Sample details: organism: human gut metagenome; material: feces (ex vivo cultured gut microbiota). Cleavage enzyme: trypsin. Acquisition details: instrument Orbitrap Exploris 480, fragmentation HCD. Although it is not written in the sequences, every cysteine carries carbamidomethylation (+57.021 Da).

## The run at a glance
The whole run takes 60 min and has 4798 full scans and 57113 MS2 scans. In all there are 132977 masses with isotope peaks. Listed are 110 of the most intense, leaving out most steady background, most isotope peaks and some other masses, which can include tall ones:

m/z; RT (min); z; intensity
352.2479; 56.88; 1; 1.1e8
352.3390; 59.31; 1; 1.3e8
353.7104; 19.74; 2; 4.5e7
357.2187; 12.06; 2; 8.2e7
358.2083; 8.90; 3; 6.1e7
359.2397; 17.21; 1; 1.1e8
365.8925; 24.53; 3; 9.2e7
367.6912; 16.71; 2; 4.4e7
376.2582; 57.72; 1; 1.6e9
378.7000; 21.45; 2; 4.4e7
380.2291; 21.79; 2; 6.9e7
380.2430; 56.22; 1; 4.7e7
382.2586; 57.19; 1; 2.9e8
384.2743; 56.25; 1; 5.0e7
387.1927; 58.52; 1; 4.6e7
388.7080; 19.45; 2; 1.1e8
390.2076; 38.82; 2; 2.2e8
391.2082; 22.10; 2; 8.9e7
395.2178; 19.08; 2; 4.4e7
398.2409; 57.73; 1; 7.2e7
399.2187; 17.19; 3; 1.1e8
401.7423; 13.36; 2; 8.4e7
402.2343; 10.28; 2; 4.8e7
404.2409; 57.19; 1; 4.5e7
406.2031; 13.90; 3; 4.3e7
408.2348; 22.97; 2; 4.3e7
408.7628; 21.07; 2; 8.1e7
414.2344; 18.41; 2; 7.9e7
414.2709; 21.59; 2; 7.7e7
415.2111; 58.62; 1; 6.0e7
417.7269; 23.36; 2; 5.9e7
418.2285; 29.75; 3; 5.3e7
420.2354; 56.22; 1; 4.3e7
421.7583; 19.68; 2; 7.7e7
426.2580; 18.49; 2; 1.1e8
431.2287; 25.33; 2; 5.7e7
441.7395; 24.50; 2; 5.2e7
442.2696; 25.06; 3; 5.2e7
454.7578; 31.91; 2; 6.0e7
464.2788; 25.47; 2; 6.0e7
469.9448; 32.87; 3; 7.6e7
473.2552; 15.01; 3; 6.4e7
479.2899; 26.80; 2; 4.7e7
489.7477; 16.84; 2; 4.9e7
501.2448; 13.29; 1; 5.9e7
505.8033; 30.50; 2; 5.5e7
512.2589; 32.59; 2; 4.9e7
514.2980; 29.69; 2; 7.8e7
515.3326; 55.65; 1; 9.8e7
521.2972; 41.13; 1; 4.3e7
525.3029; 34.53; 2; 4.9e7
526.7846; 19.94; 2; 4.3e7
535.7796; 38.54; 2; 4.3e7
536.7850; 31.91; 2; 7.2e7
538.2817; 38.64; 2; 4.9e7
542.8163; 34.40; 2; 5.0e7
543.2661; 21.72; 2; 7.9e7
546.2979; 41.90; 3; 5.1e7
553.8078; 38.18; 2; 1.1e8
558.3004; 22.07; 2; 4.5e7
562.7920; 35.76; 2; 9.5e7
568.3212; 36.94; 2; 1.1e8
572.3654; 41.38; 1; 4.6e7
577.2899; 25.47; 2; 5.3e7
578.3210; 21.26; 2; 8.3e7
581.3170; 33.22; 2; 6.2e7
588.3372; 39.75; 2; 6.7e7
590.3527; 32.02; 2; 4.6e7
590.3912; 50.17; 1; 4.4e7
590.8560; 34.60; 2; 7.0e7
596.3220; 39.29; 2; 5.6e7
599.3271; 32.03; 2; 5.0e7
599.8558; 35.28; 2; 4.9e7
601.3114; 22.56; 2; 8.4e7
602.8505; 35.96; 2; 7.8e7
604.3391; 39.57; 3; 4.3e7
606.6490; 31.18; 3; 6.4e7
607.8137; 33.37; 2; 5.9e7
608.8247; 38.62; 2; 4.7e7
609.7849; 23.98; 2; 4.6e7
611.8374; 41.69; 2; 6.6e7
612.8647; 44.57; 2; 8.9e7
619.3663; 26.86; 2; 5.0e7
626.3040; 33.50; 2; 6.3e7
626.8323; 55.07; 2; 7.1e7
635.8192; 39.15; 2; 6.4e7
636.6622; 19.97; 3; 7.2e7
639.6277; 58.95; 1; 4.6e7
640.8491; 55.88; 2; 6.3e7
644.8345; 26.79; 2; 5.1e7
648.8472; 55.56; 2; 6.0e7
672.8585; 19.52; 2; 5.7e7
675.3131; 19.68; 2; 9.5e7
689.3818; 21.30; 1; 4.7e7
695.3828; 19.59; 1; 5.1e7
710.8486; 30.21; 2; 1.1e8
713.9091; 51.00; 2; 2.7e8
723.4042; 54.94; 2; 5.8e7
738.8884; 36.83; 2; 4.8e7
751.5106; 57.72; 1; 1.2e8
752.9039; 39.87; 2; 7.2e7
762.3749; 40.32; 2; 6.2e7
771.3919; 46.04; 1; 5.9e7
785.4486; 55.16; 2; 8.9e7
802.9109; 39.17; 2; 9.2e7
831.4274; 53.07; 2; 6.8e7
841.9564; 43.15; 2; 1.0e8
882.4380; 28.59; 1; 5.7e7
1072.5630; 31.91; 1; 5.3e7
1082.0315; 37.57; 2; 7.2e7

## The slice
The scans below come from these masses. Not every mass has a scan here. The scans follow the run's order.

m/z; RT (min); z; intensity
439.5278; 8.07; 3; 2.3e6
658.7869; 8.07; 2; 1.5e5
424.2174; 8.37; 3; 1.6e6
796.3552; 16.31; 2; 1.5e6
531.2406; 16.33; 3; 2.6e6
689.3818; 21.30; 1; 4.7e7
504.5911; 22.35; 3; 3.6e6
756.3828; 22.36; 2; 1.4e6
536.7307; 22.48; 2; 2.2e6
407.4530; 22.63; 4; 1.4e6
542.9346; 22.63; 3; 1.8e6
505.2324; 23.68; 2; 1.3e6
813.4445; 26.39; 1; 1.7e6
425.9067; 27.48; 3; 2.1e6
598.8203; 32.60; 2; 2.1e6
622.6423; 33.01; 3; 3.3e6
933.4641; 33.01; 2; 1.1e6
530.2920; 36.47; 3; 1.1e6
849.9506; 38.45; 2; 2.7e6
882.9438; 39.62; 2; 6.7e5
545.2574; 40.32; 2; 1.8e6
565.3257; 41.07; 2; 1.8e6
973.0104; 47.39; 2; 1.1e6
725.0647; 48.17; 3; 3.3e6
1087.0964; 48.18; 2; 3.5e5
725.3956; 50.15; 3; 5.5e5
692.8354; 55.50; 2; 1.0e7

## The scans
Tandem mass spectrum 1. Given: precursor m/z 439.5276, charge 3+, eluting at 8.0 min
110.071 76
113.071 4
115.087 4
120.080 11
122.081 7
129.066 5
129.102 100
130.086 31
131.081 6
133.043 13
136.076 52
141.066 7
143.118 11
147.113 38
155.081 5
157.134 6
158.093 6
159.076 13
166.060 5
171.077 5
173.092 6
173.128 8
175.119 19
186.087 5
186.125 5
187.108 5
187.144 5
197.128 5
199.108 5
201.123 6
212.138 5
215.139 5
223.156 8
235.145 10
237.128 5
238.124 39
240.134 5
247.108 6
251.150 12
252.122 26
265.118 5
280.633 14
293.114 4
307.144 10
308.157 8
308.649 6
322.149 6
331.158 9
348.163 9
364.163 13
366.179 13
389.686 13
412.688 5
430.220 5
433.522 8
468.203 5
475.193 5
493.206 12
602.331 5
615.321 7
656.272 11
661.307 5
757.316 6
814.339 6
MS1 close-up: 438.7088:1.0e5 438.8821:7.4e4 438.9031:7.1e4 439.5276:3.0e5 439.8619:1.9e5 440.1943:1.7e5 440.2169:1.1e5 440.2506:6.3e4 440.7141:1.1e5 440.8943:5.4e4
Best hit: HLDHGTYEGCK (confidence 99%)
Annotation:
mz,ion
147.11,y1+
307.14,y2+
364.16,y3+
493.21,y4+
247.11,y4++
656.27,y5+
757.32,y6+
814.34,y7+
251.15,b2+
366.18,b3+
252.12,b4++
280.63,b5++
661.31,b6+
331.16,b6++
412.69,b7++
129.10,y1-H2O+
130.09,y1-NH3+
475.19,y4-H2O+
348.16,b3-H2O+
322.15,b6-H2O++
468.20,b8-H2O++
223.16,a2+
433.52,precursor-H2O+++
131.08,internal GT-CO
141.07,internal GT-H2O
159.08,internal GT
265.12,internal TY
293.11,internal YE
110.07,H immonium
133.04,C(cam) immonium
136.08,Y immonium

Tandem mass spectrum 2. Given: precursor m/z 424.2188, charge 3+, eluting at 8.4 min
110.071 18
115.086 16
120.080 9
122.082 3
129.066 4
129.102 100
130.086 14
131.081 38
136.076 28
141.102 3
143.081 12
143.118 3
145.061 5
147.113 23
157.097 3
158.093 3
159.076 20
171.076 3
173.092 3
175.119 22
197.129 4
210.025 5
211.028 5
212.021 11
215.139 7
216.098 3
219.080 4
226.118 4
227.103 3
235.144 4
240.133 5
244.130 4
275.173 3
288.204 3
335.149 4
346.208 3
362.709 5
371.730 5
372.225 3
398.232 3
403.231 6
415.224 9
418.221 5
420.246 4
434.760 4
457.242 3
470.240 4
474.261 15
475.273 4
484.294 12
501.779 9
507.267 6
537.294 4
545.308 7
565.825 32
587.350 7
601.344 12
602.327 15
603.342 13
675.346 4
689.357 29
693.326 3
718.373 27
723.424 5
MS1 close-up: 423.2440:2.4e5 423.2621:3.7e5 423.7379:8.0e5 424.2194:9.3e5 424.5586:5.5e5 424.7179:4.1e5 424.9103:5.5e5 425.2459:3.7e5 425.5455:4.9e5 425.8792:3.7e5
Best hit: EKSMAHIQAGAK (confidence 90%)
Annotation:
mz,ion
147.11,y1+
275.17,y3+
346.21,y4+
474.26,y5+
587.35,y6+
362.71,y7++
398.23,y8++
507.27,y10++
173.09,b3++
129.10,y1-H2O+
130.09,y1-NH3+
457.24,y5-NH3+
240.13,b2-H2O+
418.22,precursor-H2O+++
110.07,H immonium

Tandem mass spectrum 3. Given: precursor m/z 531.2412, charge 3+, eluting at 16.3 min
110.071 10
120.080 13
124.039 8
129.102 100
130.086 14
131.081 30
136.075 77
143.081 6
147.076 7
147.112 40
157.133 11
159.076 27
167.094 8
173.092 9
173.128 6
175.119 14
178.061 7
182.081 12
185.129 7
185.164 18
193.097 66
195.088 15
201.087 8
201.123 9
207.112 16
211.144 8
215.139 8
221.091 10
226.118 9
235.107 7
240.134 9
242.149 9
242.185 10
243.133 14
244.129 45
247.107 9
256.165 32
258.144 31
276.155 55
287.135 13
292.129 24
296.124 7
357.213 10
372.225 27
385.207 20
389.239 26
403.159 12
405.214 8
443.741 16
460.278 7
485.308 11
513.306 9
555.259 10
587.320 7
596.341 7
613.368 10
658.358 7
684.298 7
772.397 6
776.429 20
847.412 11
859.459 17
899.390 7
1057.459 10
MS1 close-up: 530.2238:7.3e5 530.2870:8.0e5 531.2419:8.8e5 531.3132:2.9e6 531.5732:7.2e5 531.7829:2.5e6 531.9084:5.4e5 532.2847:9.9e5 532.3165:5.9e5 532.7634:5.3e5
Best hit: GYADKGTGSAEYNMK (confidence 95%)
Annotation:
mz,ion
147.11,y1+
555.26,y4+
684.30,y5+
899.39,y8+
1057.46,y10+
221.09,b2+
292.13,b3+
129.10,y1-H2O+
130.09,y1-NH3+
193.10,a2+
136.08,Y immonium

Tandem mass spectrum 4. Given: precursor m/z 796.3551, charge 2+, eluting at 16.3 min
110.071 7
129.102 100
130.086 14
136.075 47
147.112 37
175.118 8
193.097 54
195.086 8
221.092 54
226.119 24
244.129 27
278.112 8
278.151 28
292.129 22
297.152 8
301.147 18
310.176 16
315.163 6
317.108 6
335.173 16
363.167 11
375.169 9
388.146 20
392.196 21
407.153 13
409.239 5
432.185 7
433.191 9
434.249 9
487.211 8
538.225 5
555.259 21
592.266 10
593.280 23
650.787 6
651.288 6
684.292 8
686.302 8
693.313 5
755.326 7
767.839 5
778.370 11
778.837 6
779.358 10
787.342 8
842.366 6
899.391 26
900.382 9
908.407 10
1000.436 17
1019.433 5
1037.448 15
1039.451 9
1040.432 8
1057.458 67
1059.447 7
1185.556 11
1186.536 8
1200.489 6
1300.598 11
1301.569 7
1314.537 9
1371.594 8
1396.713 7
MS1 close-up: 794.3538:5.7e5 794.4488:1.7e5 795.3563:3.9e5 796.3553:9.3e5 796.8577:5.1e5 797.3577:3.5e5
The same neutral mass as scan 3, in a different charge state and at about the same time. The peaks in common include that scan's b2+, b3+, y1+, y4+, y5+, y8+ and y10+.
Best hit: GYADKGTGSAEYNMK (confidence 99%)
Annotation:
mz,ion
147.11,y1+
278.15,y2+
392.20,y3+
555.26,y4+
684.29,y5+
755.33,y6+
842.37,y7+
899.39,y8+
1000.44,y9+
1057.46,y10+
1185.56,y11+
593.28,y11++
1300.60,y12+
650.79,y12++
1371.59,y13+
686.30,y13++
767.84,y14++
221.09,b2+
292.13,b3+
407.15,b4+
592.27,b6+
693.31,b7+
908.41,b10+
1037.45,b11+
1200.49,b12+
1314.54,b13+
129.10,y1-H2O+
130.09,y1-NH3+
375.17,y3-NH3+
538.23,y4-NH3+
1039.45,y10-H2O+
1040.43,y10-NH3+
1019.43,b11-H2O+
193.10,a2+
787.34,precursor-H2O++
244.13,internal DK
278.11,internal YN
301.15,internal DKG
315.16,internal ADK
136.08,Y immonium
651.29,y12++ iso1

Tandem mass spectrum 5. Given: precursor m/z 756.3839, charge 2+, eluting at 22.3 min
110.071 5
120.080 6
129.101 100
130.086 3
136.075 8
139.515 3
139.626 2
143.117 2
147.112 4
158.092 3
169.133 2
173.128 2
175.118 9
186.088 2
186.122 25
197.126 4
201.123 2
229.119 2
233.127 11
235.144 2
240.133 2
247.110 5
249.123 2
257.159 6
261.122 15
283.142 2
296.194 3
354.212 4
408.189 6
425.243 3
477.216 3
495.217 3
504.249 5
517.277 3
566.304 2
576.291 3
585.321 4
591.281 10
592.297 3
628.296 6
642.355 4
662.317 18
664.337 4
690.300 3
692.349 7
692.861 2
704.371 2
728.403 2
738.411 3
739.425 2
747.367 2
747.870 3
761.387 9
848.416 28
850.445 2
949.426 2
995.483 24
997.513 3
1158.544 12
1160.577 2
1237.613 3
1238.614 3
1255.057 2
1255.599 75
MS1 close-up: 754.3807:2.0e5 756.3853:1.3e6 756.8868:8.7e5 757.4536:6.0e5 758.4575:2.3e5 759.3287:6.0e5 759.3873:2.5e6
Best hit: AGKPYFSVASGGGTGR (confidence 99%)
Annotation:
mz,ion
175.12,y1+
504.25,y6+
591.28,y7+
662.32,y8+
761.39,y9+
848.42,y10+
995.48,y11+
1158.54,y12+
1255.60,y13+
628.30,y13++
692.35,y14++
257.16,b3+
354.21,b4+
517.28,b5+
664.34,b6+
850.45,b8+
158.09,y1-NH3+
240.13,b3-NH3+
747.37,precursor-H2O++
747.87,precursor-NH3++
186.12,internal GK
233.13,internal PY-CO
261.12,internal PY
408.19,internal PYF
495.22,internal PYFS
120.08,F immonium
136.08,Y immonium

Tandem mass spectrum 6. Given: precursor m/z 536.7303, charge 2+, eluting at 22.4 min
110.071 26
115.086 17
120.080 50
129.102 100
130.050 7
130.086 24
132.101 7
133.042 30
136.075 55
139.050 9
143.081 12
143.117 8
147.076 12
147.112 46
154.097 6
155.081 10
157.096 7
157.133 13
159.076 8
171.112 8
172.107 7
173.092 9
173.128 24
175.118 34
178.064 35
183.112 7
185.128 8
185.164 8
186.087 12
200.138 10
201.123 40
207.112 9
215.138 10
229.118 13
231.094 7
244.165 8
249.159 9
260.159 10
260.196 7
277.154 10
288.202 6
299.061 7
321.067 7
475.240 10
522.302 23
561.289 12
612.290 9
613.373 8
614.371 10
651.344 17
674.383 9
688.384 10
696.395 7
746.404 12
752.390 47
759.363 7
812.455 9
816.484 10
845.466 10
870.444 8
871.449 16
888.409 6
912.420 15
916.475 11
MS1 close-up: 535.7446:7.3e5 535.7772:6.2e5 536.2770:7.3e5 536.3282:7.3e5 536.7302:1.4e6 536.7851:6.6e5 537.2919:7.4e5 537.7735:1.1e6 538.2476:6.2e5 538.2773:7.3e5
Best hit: CCTESFIR (confidence 99%)
Annotation:
mz,ion
175.12,y1+
288.20,y2+
522.30,y4+
651.34,y5+
752.39,y6+
912.42,y7+
321.07,b2+
133.04,a1+
120.08,F immonium

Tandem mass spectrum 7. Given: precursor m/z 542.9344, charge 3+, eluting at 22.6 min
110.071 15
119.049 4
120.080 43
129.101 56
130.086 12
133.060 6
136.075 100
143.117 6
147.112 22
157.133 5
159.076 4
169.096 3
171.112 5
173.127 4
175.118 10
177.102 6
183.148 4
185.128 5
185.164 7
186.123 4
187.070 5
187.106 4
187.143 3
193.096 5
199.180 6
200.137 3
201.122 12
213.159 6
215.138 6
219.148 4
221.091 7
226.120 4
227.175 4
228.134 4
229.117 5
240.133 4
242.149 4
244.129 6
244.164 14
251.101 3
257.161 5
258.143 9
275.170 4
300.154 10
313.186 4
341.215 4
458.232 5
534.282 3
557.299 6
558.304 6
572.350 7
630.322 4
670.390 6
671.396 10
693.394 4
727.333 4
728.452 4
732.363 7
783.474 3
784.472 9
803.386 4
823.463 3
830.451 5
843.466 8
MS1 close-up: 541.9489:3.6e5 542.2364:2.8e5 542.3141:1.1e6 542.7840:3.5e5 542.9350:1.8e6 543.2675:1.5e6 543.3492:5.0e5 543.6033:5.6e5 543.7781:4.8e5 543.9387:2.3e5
Best hit: YGFDADKHAAYIQK (confidence 99%)
Annotation:
mz,ion
147.11,y1+
275.17,y2+
693.39,y6+
830.45,y7+
630.32,y11++
732.36,y13++
221.09,b2+
129.10,y1-H2O+
130.09,y1-NH3+
257.16,y2-H2O+
258.14,y2-NH3+
193.10,a2+
159.08,internal DA-CO
187.07,internal DA
242.15,internal IQ
244.13,internal DK
110.07,H immonium
120.08,F immonium
136.08,Y immonium

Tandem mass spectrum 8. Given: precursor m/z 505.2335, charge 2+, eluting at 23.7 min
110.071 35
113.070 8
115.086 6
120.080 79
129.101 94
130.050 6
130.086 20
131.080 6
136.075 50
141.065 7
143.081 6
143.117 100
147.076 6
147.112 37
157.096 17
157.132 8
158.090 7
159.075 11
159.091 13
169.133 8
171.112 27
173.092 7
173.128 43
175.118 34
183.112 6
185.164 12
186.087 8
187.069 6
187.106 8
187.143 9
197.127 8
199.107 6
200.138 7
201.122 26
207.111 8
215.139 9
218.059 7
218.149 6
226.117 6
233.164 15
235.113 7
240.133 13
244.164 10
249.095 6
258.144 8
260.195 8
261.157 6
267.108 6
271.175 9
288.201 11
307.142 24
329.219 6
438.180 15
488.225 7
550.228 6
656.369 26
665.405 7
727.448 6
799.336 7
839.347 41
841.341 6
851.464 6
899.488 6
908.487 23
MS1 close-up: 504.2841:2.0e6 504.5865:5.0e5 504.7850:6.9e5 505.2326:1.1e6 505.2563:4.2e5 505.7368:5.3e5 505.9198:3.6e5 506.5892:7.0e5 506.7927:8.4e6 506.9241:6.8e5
Best hit: AVGGTWMCK (confidence 98%)
Annotation:
mz,ion
147.11,y1+
307.14,y2+
438.18,y3+
839.35,y7+
171.11,b2+
129.10,y1-H2O+
130.09,y1-NH3+
143.12,a2+
200.14,a3+
159.09,W immonium

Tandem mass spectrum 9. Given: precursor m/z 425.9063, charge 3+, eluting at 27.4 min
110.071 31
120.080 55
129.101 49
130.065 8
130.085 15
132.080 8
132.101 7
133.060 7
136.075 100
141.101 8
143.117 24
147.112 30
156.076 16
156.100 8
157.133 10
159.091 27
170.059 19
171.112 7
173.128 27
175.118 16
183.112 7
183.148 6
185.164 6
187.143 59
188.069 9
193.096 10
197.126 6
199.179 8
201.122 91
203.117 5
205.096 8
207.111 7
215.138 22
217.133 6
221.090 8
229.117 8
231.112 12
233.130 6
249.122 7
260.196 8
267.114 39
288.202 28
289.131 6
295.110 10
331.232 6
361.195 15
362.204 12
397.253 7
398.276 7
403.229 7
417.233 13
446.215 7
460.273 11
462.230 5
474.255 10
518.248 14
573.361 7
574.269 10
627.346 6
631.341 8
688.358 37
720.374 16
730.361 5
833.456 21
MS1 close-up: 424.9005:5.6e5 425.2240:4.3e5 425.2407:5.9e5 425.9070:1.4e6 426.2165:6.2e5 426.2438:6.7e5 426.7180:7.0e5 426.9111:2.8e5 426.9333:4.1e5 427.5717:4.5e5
Best hit: DITLLGEHHIK (confidence 90%)
Annotation:
mz,ion
147.11,y1+
260.20,y2+
397.25,y3+
720.37,y6+
833.46,y7+
417.23,y7++
229.12,b2+
129.10,y1-H2O+
130.09,y1-NH3+
201.12,a2+
110.07,H immonium

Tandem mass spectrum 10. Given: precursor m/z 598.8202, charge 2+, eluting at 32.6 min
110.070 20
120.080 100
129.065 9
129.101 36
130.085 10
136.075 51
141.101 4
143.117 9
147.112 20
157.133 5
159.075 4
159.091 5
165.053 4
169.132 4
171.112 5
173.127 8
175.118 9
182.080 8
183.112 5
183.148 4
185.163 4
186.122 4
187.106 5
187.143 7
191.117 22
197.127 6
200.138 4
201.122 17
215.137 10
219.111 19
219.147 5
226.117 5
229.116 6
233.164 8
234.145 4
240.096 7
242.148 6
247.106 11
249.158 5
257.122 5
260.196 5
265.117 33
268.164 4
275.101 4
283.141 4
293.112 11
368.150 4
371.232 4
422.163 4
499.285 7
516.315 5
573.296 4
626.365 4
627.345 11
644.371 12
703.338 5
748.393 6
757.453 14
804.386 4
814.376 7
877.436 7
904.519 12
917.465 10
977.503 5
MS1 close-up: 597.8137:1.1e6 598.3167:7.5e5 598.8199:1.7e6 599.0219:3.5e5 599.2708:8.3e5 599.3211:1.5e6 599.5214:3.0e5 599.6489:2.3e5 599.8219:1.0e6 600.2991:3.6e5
Best hit: EYFLQQQIK (confidence 99%)
Annotation:
mz,ion
147.11,y1+
260.20,y2+
516.32,y4+
644.37,y5+
757.45,y6+
904.52,y7+
293.11,b2+
129.10,y1-H2O+
130.09,y1-NH3+
371.23,y3-NH3+
499.29,y4-NH3+
627.35,y5-NH3+
275.10,b2-H2O+
422.16,b3-H2O+
265.12,a2+
242.15,internal LQ
257.12,internal QQ
120.08,F immonium
136.08,Y immonium

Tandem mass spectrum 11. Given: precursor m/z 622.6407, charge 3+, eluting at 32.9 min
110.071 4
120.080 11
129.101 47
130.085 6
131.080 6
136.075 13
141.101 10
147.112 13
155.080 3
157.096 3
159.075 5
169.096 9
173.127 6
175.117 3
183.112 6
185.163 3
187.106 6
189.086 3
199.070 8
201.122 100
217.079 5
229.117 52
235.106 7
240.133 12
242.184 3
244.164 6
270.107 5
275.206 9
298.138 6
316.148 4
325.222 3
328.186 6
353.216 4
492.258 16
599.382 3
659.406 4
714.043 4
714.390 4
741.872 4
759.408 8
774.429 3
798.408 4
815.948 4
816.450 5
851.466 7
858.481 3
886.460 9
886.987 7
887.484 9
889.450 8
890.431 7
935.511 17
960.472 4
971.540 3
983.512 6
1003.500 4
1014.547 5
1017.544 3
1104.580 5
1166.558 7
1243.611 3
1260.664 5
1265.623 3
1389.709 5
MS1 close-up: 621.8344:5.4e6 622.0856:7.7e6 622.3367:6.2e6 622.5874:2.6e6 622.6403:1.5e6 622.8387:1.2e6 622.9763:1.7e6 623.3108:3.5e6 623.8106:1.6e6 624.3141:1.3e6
Best hit: VGDTVEVYIENQEDKK (confidence 90%)
Annotation:
mz,ion
147.11,y1+
275.21,y2+
1003.50,y8+
1166.56,y9+
1265.62,y10+
157.10,b2+
130.09,y1-NH3+
187.11,y3-NH3++
129.10,a2+
298.14,internal DTV-H2O
316.15,internal DTV
328.19,internal VEV
136.08,Y immonium

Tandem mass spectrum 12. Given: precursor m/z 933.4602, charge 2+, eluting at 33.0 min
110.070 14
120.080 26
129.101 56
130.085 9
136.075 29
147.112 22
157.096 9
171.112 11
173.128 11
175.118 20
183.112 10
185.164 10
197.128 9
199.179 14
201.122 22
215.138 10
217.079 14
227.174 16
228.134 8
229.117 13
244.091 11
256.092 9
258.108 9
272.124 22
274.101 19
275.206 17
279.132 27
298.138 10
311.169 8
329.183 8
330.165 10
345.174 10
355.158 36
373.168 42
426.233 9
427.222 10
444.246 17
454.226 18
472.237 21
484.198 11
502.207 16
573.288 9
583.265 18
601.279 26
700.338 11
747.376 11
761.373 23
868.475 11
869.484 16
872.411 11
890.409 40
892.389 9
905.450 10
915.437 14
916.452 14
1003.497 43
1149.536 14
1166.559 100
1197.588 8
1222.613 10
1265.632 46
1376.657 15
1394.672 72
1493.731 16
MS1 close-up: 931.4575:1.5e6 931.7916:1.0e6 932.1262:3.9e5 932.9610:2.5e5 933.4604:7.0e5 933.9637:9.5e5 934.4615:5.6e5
The same neutral mass as scan 11, in a different charge state and at about the same time. Recurring here: that scan's b2+, y1+, y2+, y8+, y9+ and y10+.
Best hit: VGDTVEVYIENQEDKK (confidence 99%)
Annotation:
mz,ion
147.11,y1+
275.21,y2+
761.37,y6+
890.41,y7+
1003.50,y8+
1166.56,y9+
1265.63,y10+
1394.67,y11+
1493.73,y12+
747.38,y12++
157.10,b2+
272.12,b3+
373.17,b4+
472.24,b5+
601.28,b6+
130.09,y1-NH3+
872.41,y7-H2O+
1149.54,y9-NH3+
1376.66,y11-H2O+
355.16,b4-H2O+
454.23,b5-H2O+
583.27,b6-H2O+
129.10,a2+
345.17,a4+
444.25,a5+
573.29,a6+
173.13,internal TV-CO
183.11,internal TV-H2O
201.12,internal TV
217.08,internal DT
229.12,internal VE
244.09,internal EN
256.09,internal GDT-H2O
258.11,internal QE
274.10,internal GDT
330.17,internal TVE
136.08,Y immonium

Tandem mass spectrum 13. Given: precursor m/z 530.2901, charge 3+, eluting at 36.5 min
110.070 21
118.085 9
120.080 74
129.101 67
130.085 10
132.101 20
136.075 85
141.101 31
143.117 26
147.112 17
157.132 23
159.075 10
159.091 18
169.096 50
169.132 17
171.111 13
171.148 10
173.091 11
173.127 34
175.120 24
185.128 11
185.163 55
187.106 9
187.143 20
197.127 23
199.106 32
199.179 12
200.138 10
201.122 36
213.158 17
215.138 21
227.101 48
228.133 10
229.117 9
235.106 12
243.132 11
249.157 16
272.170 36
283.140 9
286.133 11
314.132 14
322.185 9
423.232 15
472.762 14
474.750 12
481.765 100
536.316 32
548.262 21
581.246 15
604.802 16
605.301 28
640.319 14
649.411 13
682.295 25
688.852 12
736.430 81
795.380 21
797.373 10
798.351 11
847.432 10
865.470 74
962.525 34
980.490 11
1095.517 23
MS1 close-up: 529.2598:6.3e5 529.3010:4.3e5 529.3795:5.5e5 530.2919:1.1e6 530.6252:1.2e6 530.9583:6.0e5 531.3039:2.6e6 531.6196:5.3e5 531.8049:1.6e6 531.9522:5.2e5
Best hit: VIPALN[+0.9840]GKLTGMSMR (confidence 99%)
Annotation:
mz,ion
175.12,y1+
581.25,y5+
682.30,y6+
795.38,y7+
980.49,y9+
1095.52,y10+
548.26,y10++
604.80,y11++
640.32,y12++
688.85,y13++
213.16,b2+
185.16,a2+

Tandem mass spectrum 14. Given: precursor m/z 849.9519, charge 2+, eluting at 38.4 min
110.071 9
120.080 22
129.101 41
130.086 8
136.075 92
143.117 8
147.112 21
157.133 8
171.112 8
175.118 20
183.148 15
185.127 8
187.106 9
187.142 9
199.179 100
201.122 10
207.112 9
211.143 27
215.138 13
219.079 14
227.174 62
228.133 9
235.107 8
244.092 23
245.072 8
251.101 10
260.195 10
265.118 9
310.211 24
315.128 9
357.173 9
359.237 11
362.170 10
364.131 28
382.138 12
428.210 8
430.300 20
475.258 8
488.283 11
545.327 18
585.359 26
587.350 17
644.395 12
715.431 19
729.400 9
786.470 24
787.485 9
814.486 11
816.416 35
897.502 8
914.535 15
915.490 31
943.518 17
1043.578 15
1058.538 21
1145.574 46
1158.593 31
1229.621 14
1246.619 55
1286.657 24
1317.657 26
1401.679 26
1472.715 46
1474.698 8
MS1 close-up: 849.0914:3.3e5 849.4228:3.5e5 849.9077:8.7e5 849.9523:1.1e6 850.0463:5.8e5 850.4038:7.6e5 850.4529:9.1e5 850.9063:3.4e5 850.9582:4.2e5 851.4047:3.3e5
Best hit: IIADGADEQAAVDGLIK (confidence 99%)
Annotation:
mz,ion
147.11,y1+
260.20,y2+
430.30,y4+
545.33,y5+
644.40,y6+
715.43,y7+
786.47,y8+
914.54,y9+
1043.58,y10+
1158.59,y11+
1229.62,y12+
1286.66,y13+
1401.68,y14+
1472.72,y15+
227.17,b2+
129.10,y1-H2O+
130.09,y1-NH3+
897.50,y9-NH3+
199.18,a2+
244.09,internal ADG
315.13,internal ADGA
357.17,internal IADG
Likely interfering peptide: MSYATSDENIVEAIR, 2+, precursor 849.90. Ions: y1+ 175.12, b2+ 219.08, y3+ 359.24, b3+ 382.14, y4+ 488.28, y5+ 587.35, y8+ 943.52, y9+ 1058.54, y10+ 1145.57, y11+ 1246.62, y12+ 1317.66

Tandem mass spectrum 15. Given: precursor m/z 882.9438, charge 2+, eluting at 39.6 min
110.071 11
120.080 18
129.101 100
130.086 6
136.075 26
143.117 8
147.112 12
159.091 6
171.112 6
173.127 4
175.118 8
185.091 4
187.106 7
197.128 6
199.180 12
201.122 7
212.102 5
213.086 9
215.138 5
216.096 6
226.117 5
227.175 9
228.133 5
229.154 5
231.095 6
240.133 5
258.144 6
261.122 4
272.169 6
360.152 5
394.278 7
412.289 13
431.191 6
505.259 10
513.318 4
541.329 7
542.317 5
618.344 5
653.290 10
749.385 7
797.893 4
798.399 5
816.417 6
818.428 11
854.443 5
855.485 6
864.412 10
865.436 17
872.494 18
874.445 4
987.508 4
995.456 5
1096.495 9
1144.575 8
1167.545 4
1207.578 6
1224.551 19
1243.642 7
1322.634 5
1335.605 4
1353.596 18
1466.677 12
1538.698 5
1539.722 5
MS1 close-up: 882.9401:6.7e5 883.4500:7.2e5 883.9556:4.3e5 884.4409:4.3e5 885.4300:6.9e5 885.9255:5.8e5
Best hit: GLKLEGATMDMLGTAEK (confidence 99%)
Annotation:
mz,ion
147.11,y1+
505.26,y5+
618.34,y6+
749.39,y7+
864.41,y8+
995.46,y9+
1096.50,y10+
1167.55,y11+
1224.55,y12+
1353.60,y13+
1466.68,y14+
797.89,y15++
854.44,y16++
171.11,b2+
412.29,b4+
541.33,b5+
129.10,y1-H2O+
130.09,y1-NH3+
258.14,y2-H2O+
1335.61,y13-H2O+
394.28,b4-H2O+
143.12,a2+
874.45,precursor-NH3++
798.40,y15++ iso1

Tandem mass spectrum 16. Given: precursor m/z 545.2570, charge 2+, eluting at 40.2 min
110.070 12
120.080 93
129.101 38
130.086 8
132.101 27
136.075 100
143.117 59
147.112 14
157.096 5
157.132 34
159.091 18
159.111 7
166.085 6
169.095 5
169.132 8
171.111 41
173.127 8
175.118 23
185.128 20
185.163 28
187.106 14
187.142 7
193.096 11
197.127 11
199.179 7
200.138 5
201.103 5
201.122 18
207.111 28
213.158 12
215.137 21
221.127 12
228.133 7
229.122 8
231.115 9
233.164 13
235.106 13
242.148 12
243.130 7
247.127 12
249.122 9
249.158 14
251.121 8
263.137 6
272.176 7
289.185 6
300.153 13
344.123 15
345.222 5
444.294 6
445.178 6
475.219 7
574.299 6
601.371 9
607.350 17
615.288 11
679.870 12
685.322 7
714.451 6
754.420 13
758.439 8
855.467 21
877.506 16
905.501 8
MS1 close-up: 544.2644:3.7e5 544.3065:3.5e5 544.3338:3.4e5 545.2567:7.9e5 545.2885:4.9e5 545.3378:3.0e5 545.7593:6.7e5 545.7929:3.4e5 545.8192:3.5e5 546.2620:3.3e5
Best hit: AVAAGMNPMDL (confidence 75%)
Annotation:
mz,ion
132.10,y1+
247.13,y2+
475.22,y4+
171.11,b2+
242.15,b3+
615.29,b7+
143.12,a2+

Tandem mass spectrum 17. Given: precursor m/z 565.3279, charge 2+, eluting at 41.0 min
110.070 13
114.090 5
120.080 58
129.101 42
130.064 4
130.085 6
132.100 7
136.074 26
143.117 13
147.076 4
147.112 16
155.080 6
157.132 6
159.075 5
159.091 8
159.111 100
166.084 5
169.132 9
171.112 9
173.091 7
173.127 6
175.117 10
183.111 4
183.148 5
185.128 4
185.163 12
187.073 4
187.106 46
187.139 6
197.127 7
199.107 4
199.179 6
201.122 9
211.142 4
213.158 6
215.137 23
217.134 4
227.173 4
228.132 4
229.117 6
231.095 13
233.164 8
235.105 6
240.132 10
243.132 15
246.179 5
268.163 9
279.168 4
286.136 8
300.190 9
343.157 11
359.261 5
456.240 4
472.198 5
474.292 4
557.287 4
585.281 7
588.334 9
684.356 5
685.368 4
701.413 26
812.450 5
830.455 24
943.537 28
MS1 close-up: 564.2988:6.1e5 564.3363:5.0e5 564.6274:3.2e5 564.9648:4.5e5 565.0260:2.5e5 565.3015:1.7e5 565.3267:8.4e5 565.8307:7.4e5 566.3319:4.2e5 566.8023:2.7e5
Best hit: SVLELNDLVK (confidence 99%)
Annotation:
mz,ion
147.11,y1+
246.18,y2+
359.26,y3+
474.29,y4+
588.33,y5+
701.41,y6+
830.46,y7+
943.54,y8+
187.11,b2+
300.19,b3+
129.10,y1-H2O+
130.09,y1-NH3+
812.45,y7-H2O+
159.11,a2+
343.16,internal LND
456.24,internal LNDL
472.20,internal ELND

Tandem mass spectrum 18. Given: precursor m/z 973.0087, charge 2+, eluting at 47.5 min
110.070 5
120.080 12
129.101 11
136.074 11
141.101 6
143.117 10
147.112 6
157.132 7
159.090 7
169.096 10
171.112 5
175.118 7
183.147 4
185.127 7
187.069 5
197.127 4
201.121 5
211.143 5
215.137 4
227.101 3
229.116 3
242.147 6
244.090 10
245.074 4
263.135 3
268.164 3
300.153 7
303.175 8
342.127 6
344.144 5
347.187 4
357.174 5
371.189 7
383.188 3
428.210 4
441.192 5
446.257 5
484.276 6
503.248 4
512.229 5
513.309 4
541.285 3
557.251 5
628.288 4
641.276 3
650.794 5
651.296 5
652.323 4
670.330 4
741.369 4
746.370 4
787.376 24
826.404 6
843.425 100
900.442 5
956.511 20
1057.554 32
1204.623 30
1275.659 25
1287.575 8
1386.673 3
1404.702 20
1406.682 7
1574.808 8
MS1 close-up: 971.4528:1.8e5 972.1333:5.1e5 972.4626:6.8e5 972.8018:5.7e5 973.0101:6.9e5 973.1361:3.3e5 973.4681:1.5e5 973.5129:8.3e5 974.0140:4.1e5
Best hit: AIGEGLEAFTIPGSVAEQR (confidence 99%)
Annotation:
mz,ion
175.12,y1+
303.18,y2+
503.25,y4+
746.37,y7+
843.43,y8+
956.51,y9+
1057.55,y10+
1204.62,y11+
1275.66,y12+
1404.70,y13+
1574.81,y15+
185.13,b2+
242.15,b3+
371.19,b4+
428.21,b5+
670.33,b7+
741.37,b8+
826.40,y8-NH3+
652.32,b7-H2O+
157.13,a2+
143.12,internal IG-CO
171.11,internal IG
183.15,internal IP-CO
187.07,internal GE
197.13,internal TI-H2O
211.14,internal IP
215.14,internal TI
244.09,internal GEG
268.16,internal IPG
300.15,internal IGE
357.17,internal IGEG
120.08,F immonium

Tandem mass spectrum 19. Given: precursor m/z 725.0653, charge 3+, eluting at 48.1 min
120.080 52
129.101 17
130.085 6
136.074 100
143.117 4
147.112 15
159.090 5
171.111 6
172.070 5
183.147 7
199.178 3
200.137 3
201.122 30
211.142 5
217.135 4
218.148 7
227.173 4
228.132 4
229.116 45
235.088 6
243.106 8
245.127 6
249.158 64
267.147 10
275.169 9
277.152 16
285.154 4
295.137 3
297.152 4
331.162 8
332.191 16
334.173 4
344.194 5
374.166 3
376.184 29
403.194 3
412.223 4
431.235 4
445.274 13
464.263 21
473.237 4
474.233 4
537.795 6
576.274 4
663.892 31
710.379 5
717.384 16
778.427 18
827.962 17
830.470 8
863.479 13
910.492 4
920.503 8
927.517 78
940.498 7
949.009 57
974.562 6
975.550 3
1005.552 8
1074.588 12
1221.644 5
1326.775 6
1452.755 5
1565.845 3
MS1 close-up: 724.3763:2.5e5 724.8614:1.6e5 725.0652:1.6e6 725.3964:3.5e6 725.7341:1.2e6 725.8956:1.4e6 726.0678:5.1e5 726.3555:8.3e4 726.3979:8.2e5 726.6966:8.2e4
Best hit: YLGNAVNDPVRPFTAILGGAK (confidence 99%)
Annotation:
mz,ion
147.11,y1+
218.15,y2+
275.17,y3+
332.19,y4+
445.27,y5+
974.56,y10+
1326.78,y13+
663.89,y13++
778.43,y15++
827.96,y16++
863.48,y17++
920.50,y18++
949.01,y19++
1005.55,y20++
277.15,b2+
334.17,b3+
129.10,y1-H2O+
130.09,y1-NH3+
200.14,y2-H2O+
201.12,y2-NH3+
940.50,y19-NH3++
249.16,a2+
143.12,internal LG-CO
171.11,internal LG
172.07,internal GN
199.18,internal IL-CO
227.17,internal IL
228.13,internal LGG
243.11,internal GNA
245.13,internal PF
285.15,internal LGN
120.08,F immonium
136.07,Y immonium

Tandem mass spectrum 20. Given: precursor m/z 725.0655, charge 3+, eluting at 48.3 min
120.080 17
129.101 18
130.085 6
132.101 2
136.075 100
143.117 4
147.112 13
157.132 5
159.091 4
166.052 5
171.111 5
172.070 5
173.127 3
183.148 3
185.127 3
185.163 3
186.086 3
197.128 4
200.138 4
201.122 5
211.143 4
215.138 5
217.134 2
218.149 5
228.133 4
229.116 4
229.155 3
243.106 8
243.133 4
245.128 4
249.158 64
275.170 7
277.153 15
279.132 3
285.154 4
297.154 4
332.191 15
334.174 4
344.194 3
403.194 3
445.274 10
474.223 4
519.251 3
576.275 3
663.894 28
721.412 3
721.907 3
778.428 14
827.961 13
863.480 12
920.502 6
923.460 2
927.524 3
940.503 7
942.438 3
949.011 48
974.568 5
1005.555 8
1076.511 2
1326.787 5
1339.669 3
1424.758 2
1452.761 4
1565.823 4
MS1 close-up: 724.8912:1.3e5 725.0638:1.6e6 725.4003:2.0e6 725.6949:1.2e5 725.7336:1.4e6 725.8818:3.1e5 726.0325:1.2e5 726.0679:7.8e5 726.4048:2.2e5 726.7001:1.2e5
The same precursor as scan 19 and at about the same time. Shared peaks include that scan's y13+, y13++, y15++, y16++, y17++, y18++, y19++ and y20++.
Best hit: YLGNAVNDPVRPFTAILGGAK (confidence 99%)
Annotation:
mz,ion
147.11,y1+
218.15,y2+
275.17,y3+
332.19,y4+
445.27,y5+
974.57,y10+
1326.79,y13+
663.89,y13++
721.41,y14++
778.43,y15++
827.96,y16++
863.48,y17++
920.50,y18++
949.01,y19++
1005.56,y20++
277.15,b2+
334.17,b3+
519.25,b5+
129.10,y1-H2O+
130.09,y1-NH3+
200.14,y2-H2O+
201.12,y2-NH3+
940.50,y19-NH3++
249.16,a2+
143.12,internal LG-CO
157.13,internal AI-CO
171.11,internal LG
172.07,internal GN
185.13,internal AI
186.09,internal NA
197.13,internal PV
217.13,internal PF-CO
228.13,internal LGG
243.11,internal GNA
245.13,internal PF
285.15,internal LGN
120.08,F immonium
136.08,Y immonium

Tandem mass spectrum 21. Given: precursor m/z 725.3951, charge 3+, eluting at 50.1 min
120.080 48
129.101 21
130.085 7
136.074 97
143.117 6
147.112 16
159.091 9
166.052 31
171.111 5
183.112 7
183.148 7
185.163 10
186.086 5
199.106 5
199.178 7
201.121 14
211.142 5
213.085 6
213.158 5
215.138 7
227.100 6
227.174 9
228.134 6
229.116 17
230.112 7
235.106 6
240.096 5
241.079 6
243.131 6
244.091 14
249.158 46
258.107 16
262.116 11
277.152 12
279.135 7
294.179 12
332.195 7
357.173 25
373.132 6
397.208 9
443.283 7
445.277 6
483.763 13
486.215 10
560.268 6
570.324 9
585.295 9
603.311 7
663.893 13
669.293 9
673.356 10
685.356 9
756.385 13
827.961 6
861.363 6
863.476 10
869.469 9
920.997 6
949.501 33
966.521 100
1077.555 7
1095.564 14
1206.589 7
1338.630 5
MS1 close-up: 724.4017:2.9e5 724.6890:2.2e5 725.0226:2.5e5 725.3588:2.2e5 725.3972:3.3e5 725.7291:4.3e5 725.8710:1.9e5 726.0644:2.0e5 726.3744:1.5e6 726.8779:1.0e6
Compared with scan 20, the neutral mass is about 0.99 Da heavier. The peaks in common include scan 20's b2+, y1+, y5+, y13++, y16++ and y17++. Moved by the same mass, divided by the ion's charge: scan 20's y18++ to 921.00, y19++ to 949.50.
Best hit: YLGN[+0.9840]AVNDPVRPFTAILGGAK (confidence 85%)
Annotation:
mz,ion
147.11,y1+
445.28,y5+
663.89,y13++
827.96,y16++
863.48,y17++
921.00,y18++
949.50,y19++
277.15,b2+
129.10,y1-H2O+
130.09,y1-NH3+
201.12,y2-NH3+
249.16,a2+
186.09,internal GGA
228.13,internal LGG
244.09,internal GN[+0.9840]A
357.17,internal LGN[+0.9840]A
120.08,F immonium
136.07,Y immonium

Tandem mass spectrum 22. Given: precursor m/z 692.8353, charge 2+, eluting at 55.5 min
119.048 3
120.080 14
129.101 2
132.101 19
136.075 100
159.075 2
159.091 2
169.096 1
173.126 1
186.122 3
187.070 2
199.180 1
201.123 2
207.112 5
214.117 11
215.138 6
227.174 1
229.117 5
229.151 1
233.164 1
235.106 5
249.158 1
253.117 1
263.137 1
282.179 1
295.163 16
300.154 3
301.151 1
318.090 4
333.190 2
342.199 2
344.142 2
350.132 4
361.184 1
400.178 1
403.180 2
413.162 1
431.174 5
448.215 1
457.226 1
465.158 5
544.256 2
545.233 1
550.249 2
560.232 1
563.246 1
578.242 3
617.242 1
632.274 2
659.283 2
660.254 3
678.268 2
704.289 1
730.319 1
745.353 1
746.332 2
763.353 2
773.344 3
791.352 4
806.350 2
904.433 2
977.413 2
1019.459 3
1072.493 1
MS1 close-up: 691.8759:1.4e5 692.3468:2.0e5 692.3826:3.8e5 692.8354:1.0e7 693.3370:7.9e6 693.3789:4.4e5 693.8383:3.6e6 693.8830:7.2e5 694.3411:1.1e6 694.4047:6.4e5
Best hit: DFLTEQGIDALY (confidence 30%)
Annotation:
mz,ion
295.16,y2+
791.35,b7+
904.43,b8+
1019.46,b9+
773.34,b7-H2O+
1072.49,b10-H2O+
235.11,a2+
159.08,internal DA-CO
187.07,internal DA
201.12,internal ID-CO
215.14,internal LT
229.12,internal ID
300.15,internal IDA
120.08,F immonium
136.08,Y immonium

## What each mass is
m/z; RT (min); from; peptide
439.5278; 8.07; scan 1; HLDHGTYEGCK
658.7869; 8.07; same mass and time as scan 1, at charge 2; HLDHGTYEGCK
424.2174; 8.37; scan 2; EKSMAHIQAGAK
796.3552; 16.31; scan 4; GYADKGTGSAEYNMK
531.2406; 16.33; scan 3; GYADKGTGSAEYNMK
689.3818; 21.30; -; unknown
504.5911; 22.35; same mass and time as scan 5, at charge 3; AGKPYFSVASGGGTGR
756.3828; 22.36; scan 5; AGKPYFSVASGGGTGR
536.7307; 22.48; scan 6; CCTESFIR
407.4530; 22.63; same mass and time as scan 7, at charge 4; YGFDADKHAAYIQK
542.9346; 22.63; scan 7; YGFDADKHAAYIQK
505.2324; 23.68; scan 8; AVGGTWMCK
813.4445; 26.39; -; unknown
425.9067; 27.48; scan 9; DITLLGEHHIK
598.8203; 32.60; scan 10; EYFLQQQIK
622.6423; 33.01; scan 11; VGDTVEVYIENQEDKK
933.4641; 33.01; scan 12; VGDTVEVYIENQEDKK
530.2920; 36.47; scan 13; VIPALN[+0.9840]GKLTGMSMR
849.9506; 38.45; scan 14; IIADGADEQAAVDGLIK
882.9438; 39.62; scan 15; GLKLEGATMDMLGTAEK
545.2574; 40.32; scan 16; AVAAGMNPMDL (uncertain)
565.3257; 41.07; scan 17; SVLELNDLVK
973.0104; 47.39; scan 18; AIGEGLEAFTIPGSVAEQR
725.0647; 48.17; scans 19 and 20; YLGNAVNDPVRPFTAILGGAK
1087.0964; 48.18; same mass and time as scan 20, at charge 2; YLGNAVNDPVRPFTAILGGAK
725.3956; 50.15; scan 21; YLGN[+0.9840]AVNDPVRPFTAILGGAK
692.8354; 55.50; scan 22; DFLTEQGIDALY (only a guess)